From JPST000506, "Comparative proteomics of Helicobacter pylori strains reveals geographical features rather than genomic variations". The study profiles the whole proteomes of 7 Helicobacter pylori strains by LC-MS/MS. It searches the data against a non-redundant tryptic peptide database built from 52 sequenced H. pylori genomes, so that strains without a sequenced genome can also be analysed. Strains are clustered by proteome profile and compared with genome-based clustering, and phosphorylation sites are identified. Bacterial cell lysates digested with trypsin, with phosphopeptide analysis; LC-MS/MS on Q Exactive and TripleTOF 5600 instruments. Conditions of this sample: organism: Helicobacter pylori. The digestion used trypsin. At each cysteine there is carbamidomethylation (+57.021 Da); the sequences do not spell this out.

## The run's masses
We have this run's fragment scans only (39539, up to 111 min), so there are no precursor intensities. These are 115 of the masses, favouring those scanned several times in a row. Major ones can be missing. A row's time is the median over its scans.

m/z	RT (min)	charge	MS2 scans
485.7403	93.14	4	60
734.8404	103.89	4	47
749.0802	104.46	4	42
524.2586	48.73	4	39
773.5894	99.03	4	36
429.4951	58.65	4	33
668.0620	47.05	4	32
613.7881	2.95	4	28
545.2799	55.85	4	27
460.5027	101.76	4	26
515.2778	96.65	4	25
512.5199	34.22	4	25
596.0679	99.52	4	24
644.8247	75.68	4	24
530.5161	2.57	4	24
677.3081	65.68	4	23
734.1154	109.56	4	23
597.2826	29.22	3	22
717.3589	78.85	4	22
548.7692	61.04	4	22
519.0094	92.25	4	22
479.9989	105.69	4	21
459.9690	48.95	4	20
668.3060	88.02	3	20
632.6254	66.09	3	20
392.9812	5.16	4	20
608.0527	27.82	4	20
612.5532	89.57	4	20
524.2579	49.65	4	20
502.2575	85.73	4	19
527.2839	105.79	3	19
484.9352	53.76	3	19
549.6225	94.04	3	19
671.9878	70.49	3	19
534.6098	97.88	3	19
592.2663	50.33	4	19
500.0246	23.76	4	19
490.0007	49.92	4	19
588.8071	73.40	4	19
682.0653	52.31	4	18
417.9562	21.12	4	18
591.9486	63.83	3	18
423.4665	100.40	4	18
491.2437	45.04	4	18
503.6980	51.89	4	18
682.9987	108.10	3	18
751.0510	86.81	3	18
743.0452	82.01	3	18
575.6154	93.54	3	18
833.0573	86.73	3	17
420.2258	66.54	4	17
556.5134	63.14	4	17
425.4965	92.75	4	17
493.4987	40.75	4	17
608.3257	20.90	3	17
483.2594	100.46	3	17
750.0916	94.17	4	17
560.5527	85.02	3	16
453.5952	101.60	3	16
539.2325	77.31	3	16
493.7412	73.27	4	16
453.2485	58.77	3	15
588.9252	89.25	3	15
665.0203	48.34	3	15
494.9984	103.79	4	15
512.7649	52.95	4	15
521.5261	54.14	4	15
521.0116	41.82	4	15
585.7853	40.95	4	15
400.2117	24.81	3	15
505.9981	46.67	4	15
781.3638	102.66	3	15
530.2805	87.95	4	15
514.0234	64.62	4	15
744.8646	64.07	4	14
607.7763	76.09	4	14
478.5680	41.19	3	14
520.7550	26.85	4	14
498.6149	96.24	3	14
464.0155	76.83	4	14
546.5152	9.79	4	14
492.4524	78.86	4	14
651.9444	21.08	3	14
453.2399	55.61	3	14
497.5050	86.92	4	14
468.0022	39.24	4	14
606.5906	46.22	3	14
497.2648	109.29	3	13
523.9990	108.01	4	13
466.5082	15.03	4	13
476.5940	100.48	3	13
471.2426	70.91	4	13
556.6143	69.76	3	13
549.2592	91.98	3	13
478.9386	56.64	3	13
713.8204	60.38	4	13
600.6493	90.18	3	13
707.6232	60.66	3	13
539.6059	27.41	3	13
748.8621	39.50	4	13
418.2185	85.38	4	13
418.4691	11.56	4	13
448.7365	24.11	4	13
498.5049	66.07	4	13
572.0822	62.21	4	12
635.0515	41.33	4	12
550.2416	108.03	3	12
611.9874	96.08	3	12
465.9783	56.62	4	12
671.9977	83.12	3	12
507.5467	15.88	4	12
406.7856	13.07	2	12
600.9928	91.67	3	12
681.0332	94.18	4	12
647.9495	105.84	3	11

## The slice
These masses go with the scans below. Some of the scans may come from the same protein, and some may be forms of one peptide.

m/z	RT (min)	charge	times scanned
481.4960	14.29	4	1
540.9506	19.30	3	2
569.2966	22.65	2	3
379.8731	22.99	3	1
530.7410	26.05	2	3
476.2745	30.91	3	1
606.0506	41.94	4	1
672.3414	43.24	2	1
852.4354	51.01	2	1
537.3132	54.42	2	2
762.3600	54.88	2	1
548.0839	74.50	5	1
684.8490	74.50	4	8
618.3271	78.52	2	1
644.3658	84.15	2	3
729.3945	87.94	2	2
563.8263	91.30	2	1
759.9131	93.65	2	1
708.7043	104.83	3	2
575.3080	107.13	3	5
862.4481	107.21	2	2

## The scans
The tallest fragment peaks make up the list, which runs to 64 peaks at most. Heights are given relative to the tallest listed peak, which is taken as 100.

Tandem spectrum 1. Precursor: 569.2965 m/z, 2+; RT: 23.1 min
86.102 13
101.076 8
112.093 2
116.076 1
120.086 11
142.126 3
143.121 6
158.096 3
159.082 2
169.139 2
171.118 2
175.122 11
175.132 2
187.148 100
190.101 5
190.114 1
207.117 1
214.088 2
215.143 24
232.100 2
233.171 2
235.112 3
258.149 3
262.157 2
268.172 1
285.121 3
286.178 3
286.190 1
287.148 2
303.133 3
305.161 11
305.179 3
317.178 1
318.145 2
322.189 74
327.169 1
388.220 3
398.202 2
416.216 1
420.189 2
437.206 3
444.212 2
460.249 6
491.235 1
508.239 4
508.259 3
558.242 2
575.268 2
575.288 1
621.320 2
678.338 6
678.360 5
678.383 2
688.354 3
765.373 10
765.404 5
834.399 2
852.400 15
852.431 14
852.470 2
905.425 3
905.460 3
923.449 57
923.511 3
Ions assigned: y1 (175.122), y2 (322.189), y3 (437.206), y4 (508.259), y5 (621.320), y6 (678.360), y7 (765.404), y8 (852.431), y9 (923.449), b2 (215.143), b3 (286.178), b5 (460.249), y1-NH3 (158.096), y2-NH3 (305.161), y3-NH3 (420.189), y4-NH3 (491.235), y8-H2O (834.399), y9-H2O (905.460), b3-H2O (268.172), a2 (187.148), internal-GI-CO (143.121), internal-AS (159.082), internal-GI (171.118), internal-SGI (258.149), internal-ASSG (303.133)
What it could be:
1. TLASSGIADFR (near certain)
From: Enoyl-[acyl-carrier-protein] reductase [NADH] FabI (fabI, O24990)

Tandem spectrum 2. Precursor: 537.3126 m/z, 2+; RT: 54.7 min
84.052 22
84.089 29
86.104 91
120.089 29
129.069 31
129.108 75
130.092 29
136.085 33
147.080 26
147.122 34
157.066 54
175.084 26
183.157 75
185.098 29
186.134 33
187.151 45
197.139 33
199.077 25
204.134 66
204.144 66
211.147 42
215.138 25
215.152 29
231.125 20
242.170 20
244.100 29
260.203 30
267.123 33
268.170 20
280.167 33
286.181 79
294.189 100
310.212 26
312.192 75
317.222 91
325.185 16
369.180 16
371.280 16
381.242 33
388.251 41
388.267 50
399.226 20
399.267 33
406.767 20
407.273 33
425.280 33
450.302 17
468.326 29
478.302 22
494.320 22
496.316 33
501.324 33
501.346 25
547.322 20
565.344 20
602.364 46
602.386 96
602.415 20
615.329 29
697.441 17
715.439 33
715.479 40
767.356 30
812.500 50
Ions assigned: y2 (204.134), y3 (317.222), y4 (388.251), y5 (501.346), y6 (602.386), y7 (715.479), y8 (812.500), y8(2+) (406.767), y7-H2O (697.441), b2-H2O (157.066), b3-H2O (244.100), a2 (147.080), internal-TLA-H2O (268.170), internal-TLA (286.181), internal-PLT (312.192), internal-SPLT (399.226), internal-LTLA (399.267), internal-PLTL (425.280), internal-PLTLA (496.316)
What it could be:
1. SSSPLTLALGK (near certain)
From: DNA translocase FtsK (ftsK, O25722)

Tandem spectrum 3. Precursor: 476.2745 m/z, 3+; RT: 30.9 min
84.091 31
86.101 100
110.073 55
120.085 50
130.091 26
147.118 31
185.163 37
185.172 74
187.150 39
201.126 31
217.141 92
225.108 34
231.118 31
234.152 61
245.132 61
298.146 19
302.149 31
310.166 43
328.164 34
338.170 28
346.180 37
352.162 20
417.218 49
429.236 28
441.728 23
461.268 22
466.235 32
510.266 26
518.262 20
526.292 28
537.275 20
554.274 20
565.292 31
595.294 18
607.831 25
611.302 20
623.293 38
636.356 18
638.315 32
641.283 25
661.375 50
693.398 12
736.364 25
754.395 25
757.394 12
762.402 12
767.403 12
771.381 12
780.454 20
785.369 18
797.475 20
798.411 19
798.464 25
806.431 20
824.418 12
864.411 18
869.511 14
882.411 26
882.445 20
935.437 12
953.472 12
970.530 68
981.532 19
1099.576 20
Ions assigned: y1 (147.118), y2 (234.152), y4 (461.268), y6 (661.375), y7 (798.464), y8 (869.511), y9 (970.530), y11(2+) (607.831), y1-NH3 (130.091), y7-H2O (780.454), y9-NH3 (953.472), y10-H2O (1099.576), a2 (185.163), internal-PFT-H2O (328.164), internal-PFT (346.180), internal-PFTA (417.218), internal-PFTAH (554.274), immonium H (110.073), immonium F (120.085)
What it could be:
1. VLPFTAHSLQVSK (near certain)
From: a variant or close relative of Uncharacterized MscS family protein HP_0415 (HP_0415, O25170)

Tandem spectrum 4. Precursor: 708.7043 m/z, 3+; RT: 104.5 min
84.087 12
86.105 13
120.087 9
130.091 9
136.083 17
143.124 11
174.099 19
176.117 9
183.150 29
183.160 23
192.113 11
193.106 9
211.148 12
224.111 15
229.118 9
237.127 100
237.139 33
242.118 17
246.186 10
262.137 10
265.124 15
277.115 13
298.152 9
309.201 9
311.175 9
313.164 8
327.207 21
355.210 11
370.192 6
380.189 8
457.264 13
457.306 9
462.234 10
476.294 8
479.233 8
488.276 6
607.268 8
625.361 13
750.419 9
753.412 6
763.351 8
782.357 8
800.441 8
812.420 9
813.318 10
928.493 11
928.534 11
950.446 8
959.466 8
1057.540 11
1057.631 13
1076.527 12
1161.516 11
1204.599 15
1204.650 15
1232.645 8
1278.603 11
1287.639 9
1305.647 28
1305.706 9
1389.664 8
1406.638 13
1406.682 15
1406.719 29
Ions assigned: y2 (246.186), y4 (457.264), y6 (625.361), y8 (928.534), y9 (1057.540), y10 (1204.650), y11 (1305.706), y12 (1406.719), y13(2+) (753.412), b2 (265.124), y1-NH3 (130.091), y11-H2O (1287.639), y12-NH3 (1389.664), a2 (237.127), internal-SGP (242.118), internal-PNV (311.175), internal-PAPN (380.189)
What it could be:
1. TYSGPIVTTFEFRPAPNVK (near certain)
From: DNA translocase FtsK (ftsK, O25722)

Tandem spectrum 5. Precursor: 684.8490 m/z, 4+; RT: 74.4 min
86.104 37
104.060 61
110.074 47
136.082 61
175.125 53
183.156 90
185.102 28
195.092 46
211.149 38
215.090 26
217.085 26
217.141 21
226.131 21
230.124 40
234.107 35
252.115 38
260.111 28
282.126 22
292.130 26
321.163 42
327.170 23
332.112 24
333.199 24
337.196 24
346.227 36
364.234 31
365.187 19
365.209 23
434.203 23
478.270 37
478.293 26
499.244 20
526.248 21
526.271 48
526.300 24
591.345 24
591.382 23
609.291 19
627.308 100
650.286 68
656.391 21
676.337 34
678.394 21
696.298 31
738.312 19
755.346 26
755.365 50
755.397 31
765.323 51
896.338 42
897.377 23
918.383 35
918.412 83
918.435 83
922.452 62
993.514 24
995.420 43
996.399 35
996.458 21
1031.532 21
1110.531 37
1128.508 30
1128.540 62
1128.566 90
Ions assigned: y1 (175.125), y4 (526.271), y5 (627.308), y6 (755.365), y7 (918.435), y8 (1031.532), y9 (1128.566), b3 (364.234), b5 (478.270), b6 (591.345), b7 (678.394), b9 (922.452), b10 (993.514), y2-NH3 (321.163), y5-H2O (609.291), y9-H2O (1110.531), b3-H2O (346.227), internal-SED (332.112), internal-IHGG (365.187), immonium H (110.074)
What it could be:
1. LIHGGISEDATTGAVSVPIYQTSTYR (near certain)
From: Cystathionine gamma-synthase (BB451_00905, A0AB73RRE6)
Probably mixed in: GAMIVMDMADSAR, charge 2, m/z 684.30; its peaks: b3 (260.111), y6 (650.286), y7 (765.323), y9 (995.420)

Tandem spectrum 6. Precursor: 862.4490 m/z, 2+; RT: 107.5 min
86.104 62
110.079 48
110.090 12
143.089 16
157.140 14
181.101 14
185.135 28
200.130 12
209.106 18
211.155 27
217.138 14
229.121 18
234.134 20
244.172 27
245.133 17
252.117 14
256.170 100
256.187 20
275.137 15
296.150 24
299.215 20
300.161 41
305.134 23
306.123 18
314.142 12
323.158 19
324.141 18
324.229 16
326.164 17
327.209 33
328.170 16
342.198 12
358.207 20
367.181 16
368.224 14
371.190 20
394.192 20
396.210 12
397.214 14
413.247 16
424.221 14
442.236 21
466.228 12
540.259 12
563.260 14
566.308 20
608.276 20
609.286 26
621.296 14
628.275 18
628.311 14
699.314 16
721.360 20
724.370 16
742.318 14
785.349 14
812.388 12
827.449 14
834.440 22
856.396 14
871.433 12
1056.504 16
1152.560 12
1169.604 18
Ions assigned: y2 (244.172), y3 (358.207), y5 (566.308), y7 (724.370), y8 (871.433), y10 (1056.504), y11 (1169.604), b3 (256.170), b4 (327.209), y11-NH3 (1152.560), internal-LDL (342.198)
What it could be:
1. AALALDLANFSAHANPK (near certain)
From: a variant or close relative of Aminotransferase (BCM300_01526, A0A238GX37)

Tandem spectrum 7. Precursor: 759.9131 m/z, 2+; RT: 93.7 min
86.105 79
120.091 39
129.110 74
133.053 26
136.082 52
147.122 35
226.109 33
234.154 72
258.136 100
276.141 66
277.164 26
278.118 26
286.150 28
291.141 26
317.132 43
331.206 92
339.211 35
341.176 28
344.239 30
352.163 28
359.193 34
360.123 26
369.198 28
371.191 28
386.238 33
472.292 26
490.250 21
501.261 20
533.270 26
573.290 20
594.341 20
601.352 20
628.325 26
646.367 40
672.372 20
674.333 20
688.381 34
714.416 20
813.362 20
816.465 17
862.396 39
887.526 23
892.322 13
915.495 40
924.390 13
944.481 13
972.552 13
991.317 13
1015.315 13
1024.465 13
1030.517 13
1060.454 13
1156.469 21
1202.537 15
Ions assigned: y2 (234.154), y3 (331.206), b4 (533.270), b5 (646.367), b7 (816.465), b8 (915.495), b3-H2O (386.238), b5-H2O (628.325)
What it could be:
1. KFQEILGVCIPSK (near certain)
From: Aminotransferase (BCM300_01526, A0A238GX37)

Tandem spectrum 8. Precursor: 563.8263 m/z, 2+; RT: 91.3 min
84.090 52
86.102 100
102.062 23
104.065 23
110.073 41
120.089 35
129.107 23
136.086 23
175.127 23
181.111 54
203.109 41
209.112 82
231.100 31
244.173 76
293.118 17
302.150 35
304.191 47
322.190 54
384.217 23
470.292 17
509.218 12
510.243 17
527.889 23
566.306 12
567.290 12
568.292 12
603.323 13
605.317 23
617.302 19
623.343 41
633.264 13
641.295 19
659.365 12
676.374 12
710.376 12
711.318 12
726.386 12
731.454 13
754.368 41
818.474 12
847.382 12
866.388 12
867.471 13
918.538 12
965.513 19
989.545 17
Ions assigned: y8 (918.538), b3 (322.190), b5 (566.306), b6 (623.343), b7 (754.368), b8 (867.471), b6-H2O (605.317), a2 (181.111), a7 (726.386), internal-LMG (302.150), immonium H (110.073)
What it could be:
1. HAILMGMLLK (near certain)
From: Aminotransferase (BCM300_01526, A0A238GX37)

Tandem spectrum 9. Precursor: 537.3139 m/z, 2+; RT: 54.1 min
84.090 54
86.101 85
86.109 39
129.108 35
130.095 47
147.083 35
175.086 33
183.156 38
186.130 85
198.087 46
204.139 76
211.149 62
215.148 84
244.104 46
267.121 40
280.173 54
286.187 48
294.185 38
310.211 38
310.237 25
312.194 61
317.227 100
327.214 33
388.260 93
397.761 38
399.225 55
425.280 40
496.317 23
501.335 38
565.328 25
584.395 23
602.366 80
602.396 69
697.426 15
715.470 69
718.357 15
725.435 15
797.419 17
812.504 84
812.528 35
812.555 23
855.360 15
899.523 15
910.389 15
Same precursor as scan 2. Shared peaks include scan 2's y2, y3, y4, y5, y6 and y7.
Ions assigned: y2 (204.139), y3 (317.227), y4 (388.260), y5 (501.335), y6 (602.396), y7 (715.470), y8 (812.528), y9 (899.523), y6-H2O (584.395), y8-H2O(2+) (397.761), b3-H2O (244.104), a2 (147.083), internal-PLT-H2O (294.185), internal-PLT (312.194), internal-SPLT (399.225), internal-PLTL (425.280), internal-PLTLA (496.317)
What it could be:
1. SSSPLTLALGK (near certain)
From: DNA translocase FtsK (ftsK, O25722)

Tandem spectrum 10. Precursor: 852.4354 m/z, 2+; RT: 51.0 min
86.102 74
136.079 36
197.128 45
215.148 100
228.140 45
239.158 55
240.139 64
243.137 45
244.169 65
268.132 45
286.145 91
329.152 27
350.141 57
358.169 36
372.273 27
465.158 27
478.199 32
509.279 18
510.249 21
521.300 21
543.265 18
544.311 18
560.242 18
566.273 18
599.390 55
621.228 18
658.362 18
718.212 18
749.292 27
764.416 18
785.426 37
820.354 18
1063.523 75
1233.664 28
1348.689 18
Ions assigned: y2 (244.169), y3 (372.273), y5 (599.390), y9 (1063.523), y11 (1233.664), y12 (1348.689), b2 (243.137), b5-H2O (510.249), a2 (215.148), internal-LDG (286.145), internal-YGE (350.141), immonium Y (136.079)
What it could be:
1. EILDGLDYGEVQKPK (near certain)
From: DNA translocase FtsK (ftsK, O25722)

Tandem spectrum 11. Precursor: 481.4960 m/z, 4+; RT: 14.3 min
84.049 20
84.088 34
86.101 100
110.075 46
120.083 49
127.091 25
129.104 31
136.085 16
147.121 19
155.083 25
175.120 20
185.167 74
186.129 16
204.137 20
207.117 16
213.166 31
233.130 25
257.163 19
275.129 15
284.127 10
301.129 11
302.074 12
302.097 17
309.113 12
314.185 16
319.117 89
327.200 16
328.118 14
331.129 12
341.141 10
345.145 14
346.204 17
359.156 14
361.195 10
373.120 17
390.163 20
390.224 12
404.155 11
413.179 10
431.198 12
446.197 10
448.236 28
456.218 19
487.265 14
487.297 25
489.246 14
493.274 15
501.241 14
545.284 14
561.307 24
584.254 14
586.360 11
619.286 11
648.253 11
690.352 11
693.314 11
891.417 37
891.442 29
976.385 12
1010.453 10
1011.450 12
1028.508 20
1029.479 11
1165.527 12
Ions assigned: y1 (175.120), y2 (361.195), y3 (448.236), y4 (561.307), y5 (690.352), y7 (891.442), y8 (1028.508), y9 (1165.527), b2 (213.166), y3-NH3 (431.198), y8-H2O (1010.453), y8-NH3 (1011.450), a2 (185.167), internal-SNE (331.129), internal-PYE (390.163)
What it could be:
1. VIVGPYEHHSNEISWR (near certain)
From: Aminotransferase (BCM300_01526, A0A238GX37)

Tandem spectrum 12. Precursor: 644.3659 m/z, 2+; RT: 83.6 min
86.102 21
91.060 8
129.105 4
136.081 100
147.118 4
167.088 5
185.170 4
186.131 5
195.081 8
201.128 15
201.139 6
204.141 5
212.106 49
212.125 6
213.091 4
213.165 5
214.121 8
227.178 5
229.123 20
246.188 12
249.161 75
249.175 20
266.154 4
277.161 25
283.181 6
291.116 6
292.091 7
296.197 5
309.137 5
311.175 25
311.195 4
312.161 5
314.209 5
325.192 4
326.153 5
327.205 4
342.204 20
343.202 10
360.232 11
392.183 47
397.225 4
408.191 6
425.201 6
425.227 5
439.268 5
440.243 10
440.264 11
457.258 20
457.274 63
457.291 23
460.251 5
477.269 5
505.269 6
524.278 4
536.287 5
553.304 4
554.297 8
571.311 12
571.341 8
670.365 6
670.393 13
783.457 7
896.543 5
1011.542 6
Ions assigned: no assignments
What it could be: unknown

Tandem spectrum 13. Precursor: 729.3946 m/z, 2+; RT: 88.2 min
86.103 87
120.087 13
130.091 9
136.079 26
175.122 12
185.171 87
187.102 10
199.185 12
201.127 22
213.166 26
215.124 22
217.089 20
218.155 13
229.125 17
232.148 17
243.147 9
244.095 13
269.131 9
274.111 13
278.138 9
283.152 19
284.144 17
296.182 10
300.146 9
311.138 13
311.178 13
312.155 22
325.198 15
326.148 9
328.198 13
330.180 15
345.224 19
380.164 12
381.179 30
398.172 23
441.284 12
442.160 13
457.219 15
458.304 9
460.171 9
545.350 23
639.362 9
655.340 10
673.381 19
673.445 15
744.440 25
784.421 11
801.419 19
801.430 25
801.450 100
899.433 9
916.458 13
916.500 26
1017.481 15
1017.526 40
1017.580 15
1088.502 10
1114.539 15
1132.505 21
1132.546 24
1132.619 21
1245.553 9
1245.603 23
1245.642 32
Ions assigned: y1 (175.122), y2 (232.148), y3 (345.224), y4 (458.304), y5 (545.350), y6 (673.381), y7 (744.440), y8 (801.450), y9 (916.500), y10 (1017.526), y11 (1132.546), y12 (1245.642), b2 (213.166), b4 (441.284), y3-NH3 (328.198), y8-NH3 (784.421), y9-NH3 (899.433), y11-H2O (1114.539), a2 (185.171), internal-SL (201.127), internal-DGA (244.095)
What it could be:
1. VILDTDGAQSLLGR (near certain)
From: DNA translocase FtsK (ftsK, O25722)

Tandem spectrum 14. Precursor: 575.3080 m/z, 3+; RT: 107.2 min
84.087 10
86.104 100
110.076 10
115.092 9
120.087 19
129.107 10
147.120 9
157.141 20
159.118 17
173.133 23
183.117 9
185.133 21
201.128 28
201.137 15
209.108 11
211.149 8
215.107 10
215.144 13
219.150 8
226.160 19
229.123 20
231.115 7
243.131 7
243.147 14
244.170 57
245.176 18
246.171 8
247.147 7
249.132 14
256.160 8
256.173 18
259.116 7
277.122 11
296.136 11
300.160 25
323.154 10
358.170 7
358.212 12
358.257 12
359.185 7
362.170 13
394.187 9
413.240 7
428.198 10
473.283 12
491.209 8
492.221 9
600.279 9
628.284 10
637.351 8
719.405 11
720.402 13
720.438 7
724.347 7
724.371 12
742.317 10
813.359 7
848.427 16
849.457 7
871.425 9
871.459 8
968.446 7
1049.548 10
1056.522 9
The same neutral mass as scan 6, at another charge and at about the same time. Recurring here: scan 6's y2, y3, y7, y8 and y10.
Ions assigned: y2 (244.170), y3 (358.212), y6 (637.351), y7 (724.371), y8 (871.425), y10 (1056.522), b3 (256.160), y2-H2O (226.160), y9-NH3 (968.446), y2+i (245.176)
What it could be:
1. AALALDLANFSAHANPK (very likely)
From: a variant or close relative of Aminotransferase (BCM300_01526, A0A238GX37)

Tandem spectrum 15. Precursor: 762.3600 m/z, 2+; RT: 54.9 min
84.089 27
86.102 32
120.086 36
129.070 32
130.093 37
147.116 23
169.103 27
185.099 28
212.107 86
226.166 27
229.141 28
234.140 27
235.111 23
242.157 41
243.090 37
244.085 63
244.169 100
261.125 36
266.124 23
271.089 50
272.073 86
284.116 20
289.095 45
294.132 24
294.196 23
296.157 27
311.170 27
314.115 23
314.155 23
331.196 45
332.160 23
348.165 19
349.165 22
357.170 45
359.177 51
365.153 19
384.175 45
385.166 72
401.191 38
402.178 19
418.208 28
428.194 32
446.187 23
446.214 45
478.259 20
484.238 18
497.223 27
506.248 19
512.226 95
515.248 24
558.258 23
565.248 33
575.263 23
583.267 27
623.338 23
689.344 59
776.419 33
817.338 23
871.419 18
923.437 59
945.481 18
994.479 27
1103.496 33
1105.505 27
Ions assigned: y1 (147.116), y2 (244.169), y3 (331.196), y4 (478.259), y6 (689.344), y7 (776.419), y8 (923.437), y9 (994.479), b2 (289.095), b3 (402.178), y5-NH3 (575.263), y10-NH3 (1105.505), b2-H2O (271.089), b2-NH3 (272.073), b3-H2O (384.175), b3-NH3 (385.166), b4-H2O (512.226), b5-H2O (583.267), b7-H2O (817.338), internal-FSP (332.160)
What it could be:
1. QCLQAFSPNFSPK (near certain)
From: DNA translocase FtsK (ftsK, O25722)

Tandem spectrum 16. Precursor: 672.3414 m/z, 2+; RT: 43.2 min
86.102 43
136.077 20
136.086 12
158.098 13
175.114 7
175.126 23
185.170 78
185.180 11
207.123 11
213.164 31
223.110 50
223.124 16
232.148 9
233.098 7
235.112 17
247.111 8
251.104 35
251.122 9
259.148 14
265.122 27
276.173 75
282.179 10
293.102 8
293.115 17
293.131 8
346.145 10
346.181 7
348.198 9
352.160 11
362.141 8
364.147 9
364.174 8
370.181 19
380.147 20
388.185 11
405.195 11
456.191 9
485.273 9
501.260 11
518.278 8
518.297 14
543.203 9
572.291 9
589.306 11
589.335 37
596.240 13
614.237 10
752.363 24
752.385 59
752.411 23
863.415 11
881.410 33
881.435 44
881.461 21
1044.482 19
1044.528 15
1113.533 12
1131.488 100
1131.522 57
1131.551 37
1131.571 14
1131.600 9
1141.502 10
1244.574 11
Ions assigned: y1 (175.114), y2 (276.173), y3 (405.195), y4 (518.297), y5 (589.335), y6 (752.385), y7 (881.435), y8 (1044.482), y9 (1131.522), y10 (1244.574), b2 (213.164), y1-NH3 (158.098), y2-NH3 (259.148), y3-NH3 (388.185), y4-NH3 (501.260), y5-NH3 (572.291), y7-H2O (863.415), y9-H2O (1113.533), b3-H2O (282.179), a2 (185.170), internal-SY-CO (223.110), internal-SY (251.104), internal-YE (293.115), internal-EYA (364.147), internal-SYE (380.147), internal-SYEY (543.203), immonium Y (136.077)
What it could be:
1. VLSYEYAIETR (near certain)
From: Aminotransferase (BCM300_01526, A0A238GX37)

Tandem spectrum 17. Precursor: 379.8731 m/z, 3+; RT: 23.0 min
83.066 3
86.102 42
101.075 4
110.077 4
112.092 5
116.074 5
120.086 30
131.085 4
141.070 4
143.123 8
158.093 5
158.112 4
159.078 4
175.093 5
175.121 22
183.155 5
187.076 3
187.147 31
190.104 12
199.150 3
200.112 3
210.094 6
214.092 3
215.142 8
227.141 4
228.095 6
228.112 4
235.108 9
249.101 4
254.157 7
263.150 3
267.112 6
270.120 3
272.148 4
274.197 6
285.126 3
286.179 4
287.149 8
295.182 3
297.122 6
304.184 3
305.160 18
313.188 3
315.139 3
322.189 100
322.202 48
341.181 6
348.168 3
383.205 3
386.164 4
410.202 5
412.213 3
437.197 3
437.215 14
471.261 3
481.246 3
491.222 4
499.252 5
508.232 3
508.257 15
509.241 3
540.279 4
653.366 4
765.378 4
Same neutral mass as scan 1, at another charge and at about the same time. Recurring here: that scan's b2, b3, y1, y2, y3 and y4.
Ions assigned: y1 (175.121), y2 (322.189), y3 (437.215), y4 (508.257), y7 (765.378), y7(2+) (383.205), b2 (215.142), b3 (286.179), y1-NH3 (158.093), y2-H2O (304.184), y2-NH3 (305.160), y4-NH3 (491.222), b6-H2O (499.252), a2 (187.147), internal-AS-CO (131.085), internal-AS-H2O (141.070), internal-AS (159.078), internal-AD (187.076)
What it could be:
1. TLASSGIADFR (near certain)
From: Enoyl-[acyl-carrier-protein] reductase [NADH] FabI (fabI, O24990)

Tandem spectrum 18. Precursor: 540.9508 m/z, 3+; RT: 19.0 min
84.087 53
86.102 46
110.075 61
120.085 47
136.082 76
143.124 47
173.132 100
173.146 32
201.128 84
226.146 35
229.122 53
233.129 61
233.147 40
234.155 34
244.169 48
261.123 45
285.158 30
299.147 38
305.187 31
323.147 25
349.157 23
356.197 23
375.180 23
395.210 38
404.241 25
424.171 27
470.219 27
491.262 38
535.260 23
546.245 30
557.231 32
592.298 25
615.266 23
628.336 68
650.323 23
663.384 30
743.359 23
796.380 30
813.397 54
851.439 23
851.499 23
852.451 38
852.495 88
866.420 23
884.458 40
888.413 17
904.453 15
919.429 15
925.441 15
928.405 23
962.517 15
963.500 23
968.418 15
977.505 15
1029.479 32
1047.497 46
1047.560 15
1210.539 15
Ions assigned: y3 (305.187), y4 (404.241), y5 (491.262), y6 (628.336), y8 (813.397), y9 (884.458), y10 (1047.497), y11 (1210.539), b2 (201.128), y8-NH3 (796.380), y9-H2O (866.420), y10-H2O (1029.479), b8-H2O (904.453), b12-NH3(2+) (650.323), a2 (173.132), precursor-NH3(3+) (535.260), internal-NAH (323.147)
What it could be:
1. SLLPYYANAHSVASK (near certain)
From: Aminotransferase (BCM300_01526, A0A238GX37)

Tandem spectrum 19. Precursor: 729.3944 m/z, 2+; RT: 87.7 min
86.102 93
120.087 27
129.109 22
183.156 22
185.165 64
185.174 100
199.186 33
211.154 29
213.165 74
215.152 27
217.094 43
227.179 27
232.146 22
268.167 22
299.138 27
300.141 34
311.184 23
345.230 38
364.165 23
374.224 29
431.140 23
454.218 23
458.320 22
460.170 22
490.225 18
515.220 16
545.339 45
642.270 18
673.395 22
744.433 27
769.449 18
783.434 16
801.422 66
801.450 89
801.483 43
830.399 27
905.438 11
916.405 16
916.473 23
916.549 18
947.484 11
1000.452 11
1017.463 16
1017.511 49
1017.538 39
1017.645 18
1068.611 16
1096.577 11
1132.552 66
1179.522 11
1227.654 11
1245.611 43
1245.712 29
Same precursor as scan 13. Recurring here: scan 13's y2, y3, y5, y6, y7, y8, y10 and y11.
Ions assigned: y2 (232.146), y3 (345.230), y4 (458.320), y5 (545.339), y6 (673.395), y7 (744.433), y8 (801.450), y9 (916.473), y10 (1017.538), y11 (1132.552), y12 (1245.611), b2 (213.165), y8-H2O (783.434), y12-H2O (1227.654), b11-NH3 (1096.577), a2 (185.165)
What it could be:
1. VILDTDGAQSLLGR (near certain)
From: DNA translocase FtsK (ftsK, O25722)

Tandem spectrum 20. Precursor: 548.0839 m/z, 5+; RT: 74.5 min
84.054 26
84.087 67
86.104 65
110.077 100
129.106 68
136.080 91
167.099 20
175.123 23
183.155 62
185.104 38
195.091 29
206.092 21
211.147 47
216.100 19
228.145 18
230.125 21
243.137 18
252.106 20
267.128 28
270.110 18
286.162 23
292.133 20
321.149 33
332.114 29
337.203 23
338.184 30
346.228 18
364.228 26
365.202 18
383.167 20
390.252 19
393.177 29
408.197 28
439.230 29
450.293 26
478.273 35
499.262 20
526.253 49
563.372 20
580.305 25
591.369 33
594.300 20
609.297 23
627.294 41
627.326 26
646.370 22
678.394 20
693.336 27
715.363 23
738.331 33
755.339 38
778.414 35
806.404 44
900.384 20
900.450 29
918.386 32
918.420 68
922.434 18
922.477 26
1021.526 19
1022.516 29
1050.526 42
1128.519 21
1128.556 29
The same neutral mass as scan 5, at another charge and at about the same time. Recurring here: scan 5's b3, b5, b7, y1, y5, y7 and y9.
Ions assigned: y1 (175.123), y2 (338.184), y3 (439.230), y4 (526.253), y5 (627.294), y6 (755.339), y7 (918.420), y9 (1128.556), b3 (364.228), b5 (478.273), b6 (591.369), b7 (678.394), b9 (922.477), y2-NH3 (321.149), y5-H2O (609.297), y6-NH3 (738.331), y7-H2O (900.450), y19-NH3(2+) (1021.526), b3-H2O (346.228), internal-HGG (252.106), internal-YQT (393.177)
What it could be:
1. LIHGGISEDATTGAVSVPIYQTSTYR (near certain)
From: Cystathionine gamma-synthase (BB451_00905, A0AB73RRE6)

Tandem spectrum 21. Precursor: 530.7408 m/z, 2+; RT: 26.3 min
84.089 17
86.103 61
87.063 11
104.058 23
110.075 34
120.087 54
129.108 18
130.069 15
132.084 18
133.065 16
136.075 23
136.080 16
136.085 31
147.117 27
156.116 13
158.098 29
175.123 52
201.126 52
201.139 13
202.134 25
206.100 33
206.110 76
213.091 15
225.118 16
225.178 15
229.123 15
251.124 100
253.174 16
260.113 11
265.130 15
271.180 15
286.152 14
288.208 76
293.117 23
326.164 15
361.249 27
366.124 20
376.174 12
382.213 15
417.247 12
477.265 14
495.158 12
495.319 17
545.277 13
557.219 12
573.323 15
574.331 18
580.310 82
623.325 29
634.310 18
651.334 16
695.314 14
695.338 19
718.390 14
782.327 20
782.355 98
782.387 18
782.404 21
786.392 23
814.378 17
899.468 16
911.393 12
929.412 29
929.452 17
Ions assigned: y1 (175.123), y2 (288.208), y3 (417.247), y4 (580.310), y5 (695.338), y6 (782.355), y7 (929.452), y1-NH3 (158.098), y2-NH3 (271.180), y7-H2O (911.393), a2 (251.124), immonium Y (136.075)
What it could be:
1. MFSDYELR (near certain)
From: Uncharacterized MscS family protein HP_0415 (HP_0415, O25170) (or a close relative)

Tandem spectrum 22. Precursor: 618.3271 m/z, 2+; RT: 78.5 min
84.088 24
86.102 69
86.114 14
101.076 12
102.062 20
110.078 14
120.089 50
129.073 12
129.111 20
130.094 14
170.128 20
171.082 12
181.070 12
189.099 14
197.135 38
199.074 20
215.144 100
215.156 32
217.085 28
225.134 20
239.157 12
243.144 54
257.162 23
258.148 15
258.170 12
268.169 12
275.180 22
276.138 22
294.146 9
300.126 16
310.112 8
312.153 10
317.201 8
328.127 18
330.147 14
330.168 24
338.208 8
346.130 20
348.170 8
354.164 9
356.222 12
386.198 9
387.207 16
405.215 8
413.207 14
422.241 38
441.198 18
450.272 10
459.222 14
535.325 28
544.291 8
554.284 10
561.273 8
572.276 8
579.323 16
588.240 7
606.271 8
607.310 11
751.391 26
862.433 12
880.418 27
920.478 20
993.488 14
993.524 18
Ions assigned: y2 (275.180), y3 (422.241), y4 (535.325), y6 (751.391), y7 (880.418), y8 (993.524), b3 (356.222), b5 (572.276), y2-H2O (257.162), y2-NH3 (258.148), y3-NH3 (405.215), y7-H2O (862.433), b3-H2O (338.208), b5-H2O (554.284), a2 (215.144), a5 (544.291), internal-LES-H2O (312.153), internal-LES (330.168), internal-ESE (346.130)
What it could be:
1. EILESELFQK (near certain)
From: DNA translocase FtsK (ftsK, O25722)

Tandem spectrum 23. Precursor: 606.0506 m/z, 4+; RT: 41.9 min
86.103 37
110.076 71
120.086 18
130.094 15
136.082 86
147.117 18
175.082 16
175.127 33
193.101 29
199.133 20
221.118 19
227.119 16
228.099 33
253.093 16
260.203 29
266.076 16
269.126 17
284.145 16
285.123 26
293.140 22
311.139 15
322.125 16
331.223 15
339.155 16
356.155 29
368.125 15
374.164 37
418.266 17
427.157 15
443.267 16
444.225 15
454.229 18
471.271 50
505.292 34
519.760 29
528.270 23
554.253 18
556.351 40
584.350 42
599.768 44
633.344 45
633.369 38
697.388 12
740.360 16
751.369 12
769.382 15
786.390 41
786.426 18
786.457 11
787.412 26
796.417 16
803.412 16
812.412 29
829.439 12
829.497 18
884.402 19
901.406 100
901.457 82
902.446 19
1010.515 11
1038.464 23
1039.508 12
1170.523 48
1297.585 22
Ions assigned: y1 (147.117), y2 (260.203), y3 (331.223), y4 (418.266), y5 (505.292), y7 (633.369), y8 (796.417), b4 (471.271), b5 (584.350), b7 (786.426), b8 (901.457), b9 (1038.464), b9(2+) (519.760), b10(2+) (599.768), b11 (1297.585), b2-NH3 (227.119), b4-NH3 (454.229), b7-NH3 (769.382), b8-NH3 (884.402), b13-H2O(2+) (740.360), a4 (443.267), a5 (556.351), a9 (1010.515), internal-DDH (368.125), b8+i (902.446)
What it could be:
1. RSLNLSDDHCVLSAGYGASSAIK (near certain)
From: a variant or close relative of Aminotransferase (BCM300_01526, A0A238GX37)

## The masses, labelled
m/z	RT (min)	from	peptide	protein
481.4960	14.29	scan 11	VIVGPYEHHSNEISWR	Aminotransferase (A0A238GX37)
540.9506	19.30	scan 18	SLLPYYANAHSVASK	Aminotransferase (A0A238GX37)
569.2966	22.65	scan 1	TLASSGIADFR	fabI
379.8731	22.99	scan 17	TLASSGIADFR	fabI
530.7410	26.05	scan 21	MFSDYELR	HP_0415 (or a close relative)
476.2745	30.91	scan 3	VLPFTAHSLQVSK	a variant or close relative of HP_0415
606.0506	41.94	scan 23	RSLNLSDDHCVLSAGYGASSAIK	a variant or close relative of Aminotransferase (A0A238GX37)
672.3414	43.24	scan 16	VLSYEYAIETR	Aminotransferase (A0A238GX37)
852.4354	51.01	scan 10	EILDGLDYGEVQKPK	ftsK
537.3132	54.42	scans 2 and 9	SSSPLTLALGK	ftsK
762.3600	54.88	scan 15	QCLQAFSPNFSPK	ftsK
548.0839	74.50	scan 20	LIHGGISEDATTGAVSVPIYQTSTYR	Cystathionine gamma-synthase (A0AB73RRE6)
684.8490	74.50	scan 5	LIHGGISEDATTGAVSVPIYQTSTYR	Cystathionine gamma-synthase (A0AB73RRE6)
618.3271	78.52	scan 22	EILESELFQK	ftsK
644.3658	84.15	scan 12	unknown	-
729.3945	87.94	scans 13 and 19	VILDTDGAQSLLGR	ftsK
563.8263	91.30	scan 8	HAILMGMLLK	Aminotransferase (A0A238GX37)
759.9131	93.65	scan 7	KFQEILGVCIPSK	Aminotransferase (A0A238GX37)
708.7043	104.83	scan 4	TYSGPIVTTFEFRPAPNVK	ftsK
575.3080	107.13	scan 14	AALALDLANFSAHANPK	a variant or close relative of Aminotransferase (A0A238GX37)
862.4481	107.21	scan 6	AALALDLANFSAHANPK	a variant or close relative of Aminotransferase (A0A238GX37)

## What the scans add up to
- Scans 2, 4, 9, 10, 13, 15, 19 and 22: 6 peptides of DNA translocase FtsK (ftsK, O25722). These scans cover residues 163-175, 380-394, 442-460, 508-528 and 723-736 of its 858 residues.
- Scans 3 and 21: 2 peptides of Uncharacterized MscS family protein HP_0415 (HP_0415, O25170) or of its close relatives.
- Scans 6, 7, 8, 11, 14, 16, 18 and 23: 7 peptides of Aminotransferase (BCM300_01526, A0A238GX37) or of its close relatives.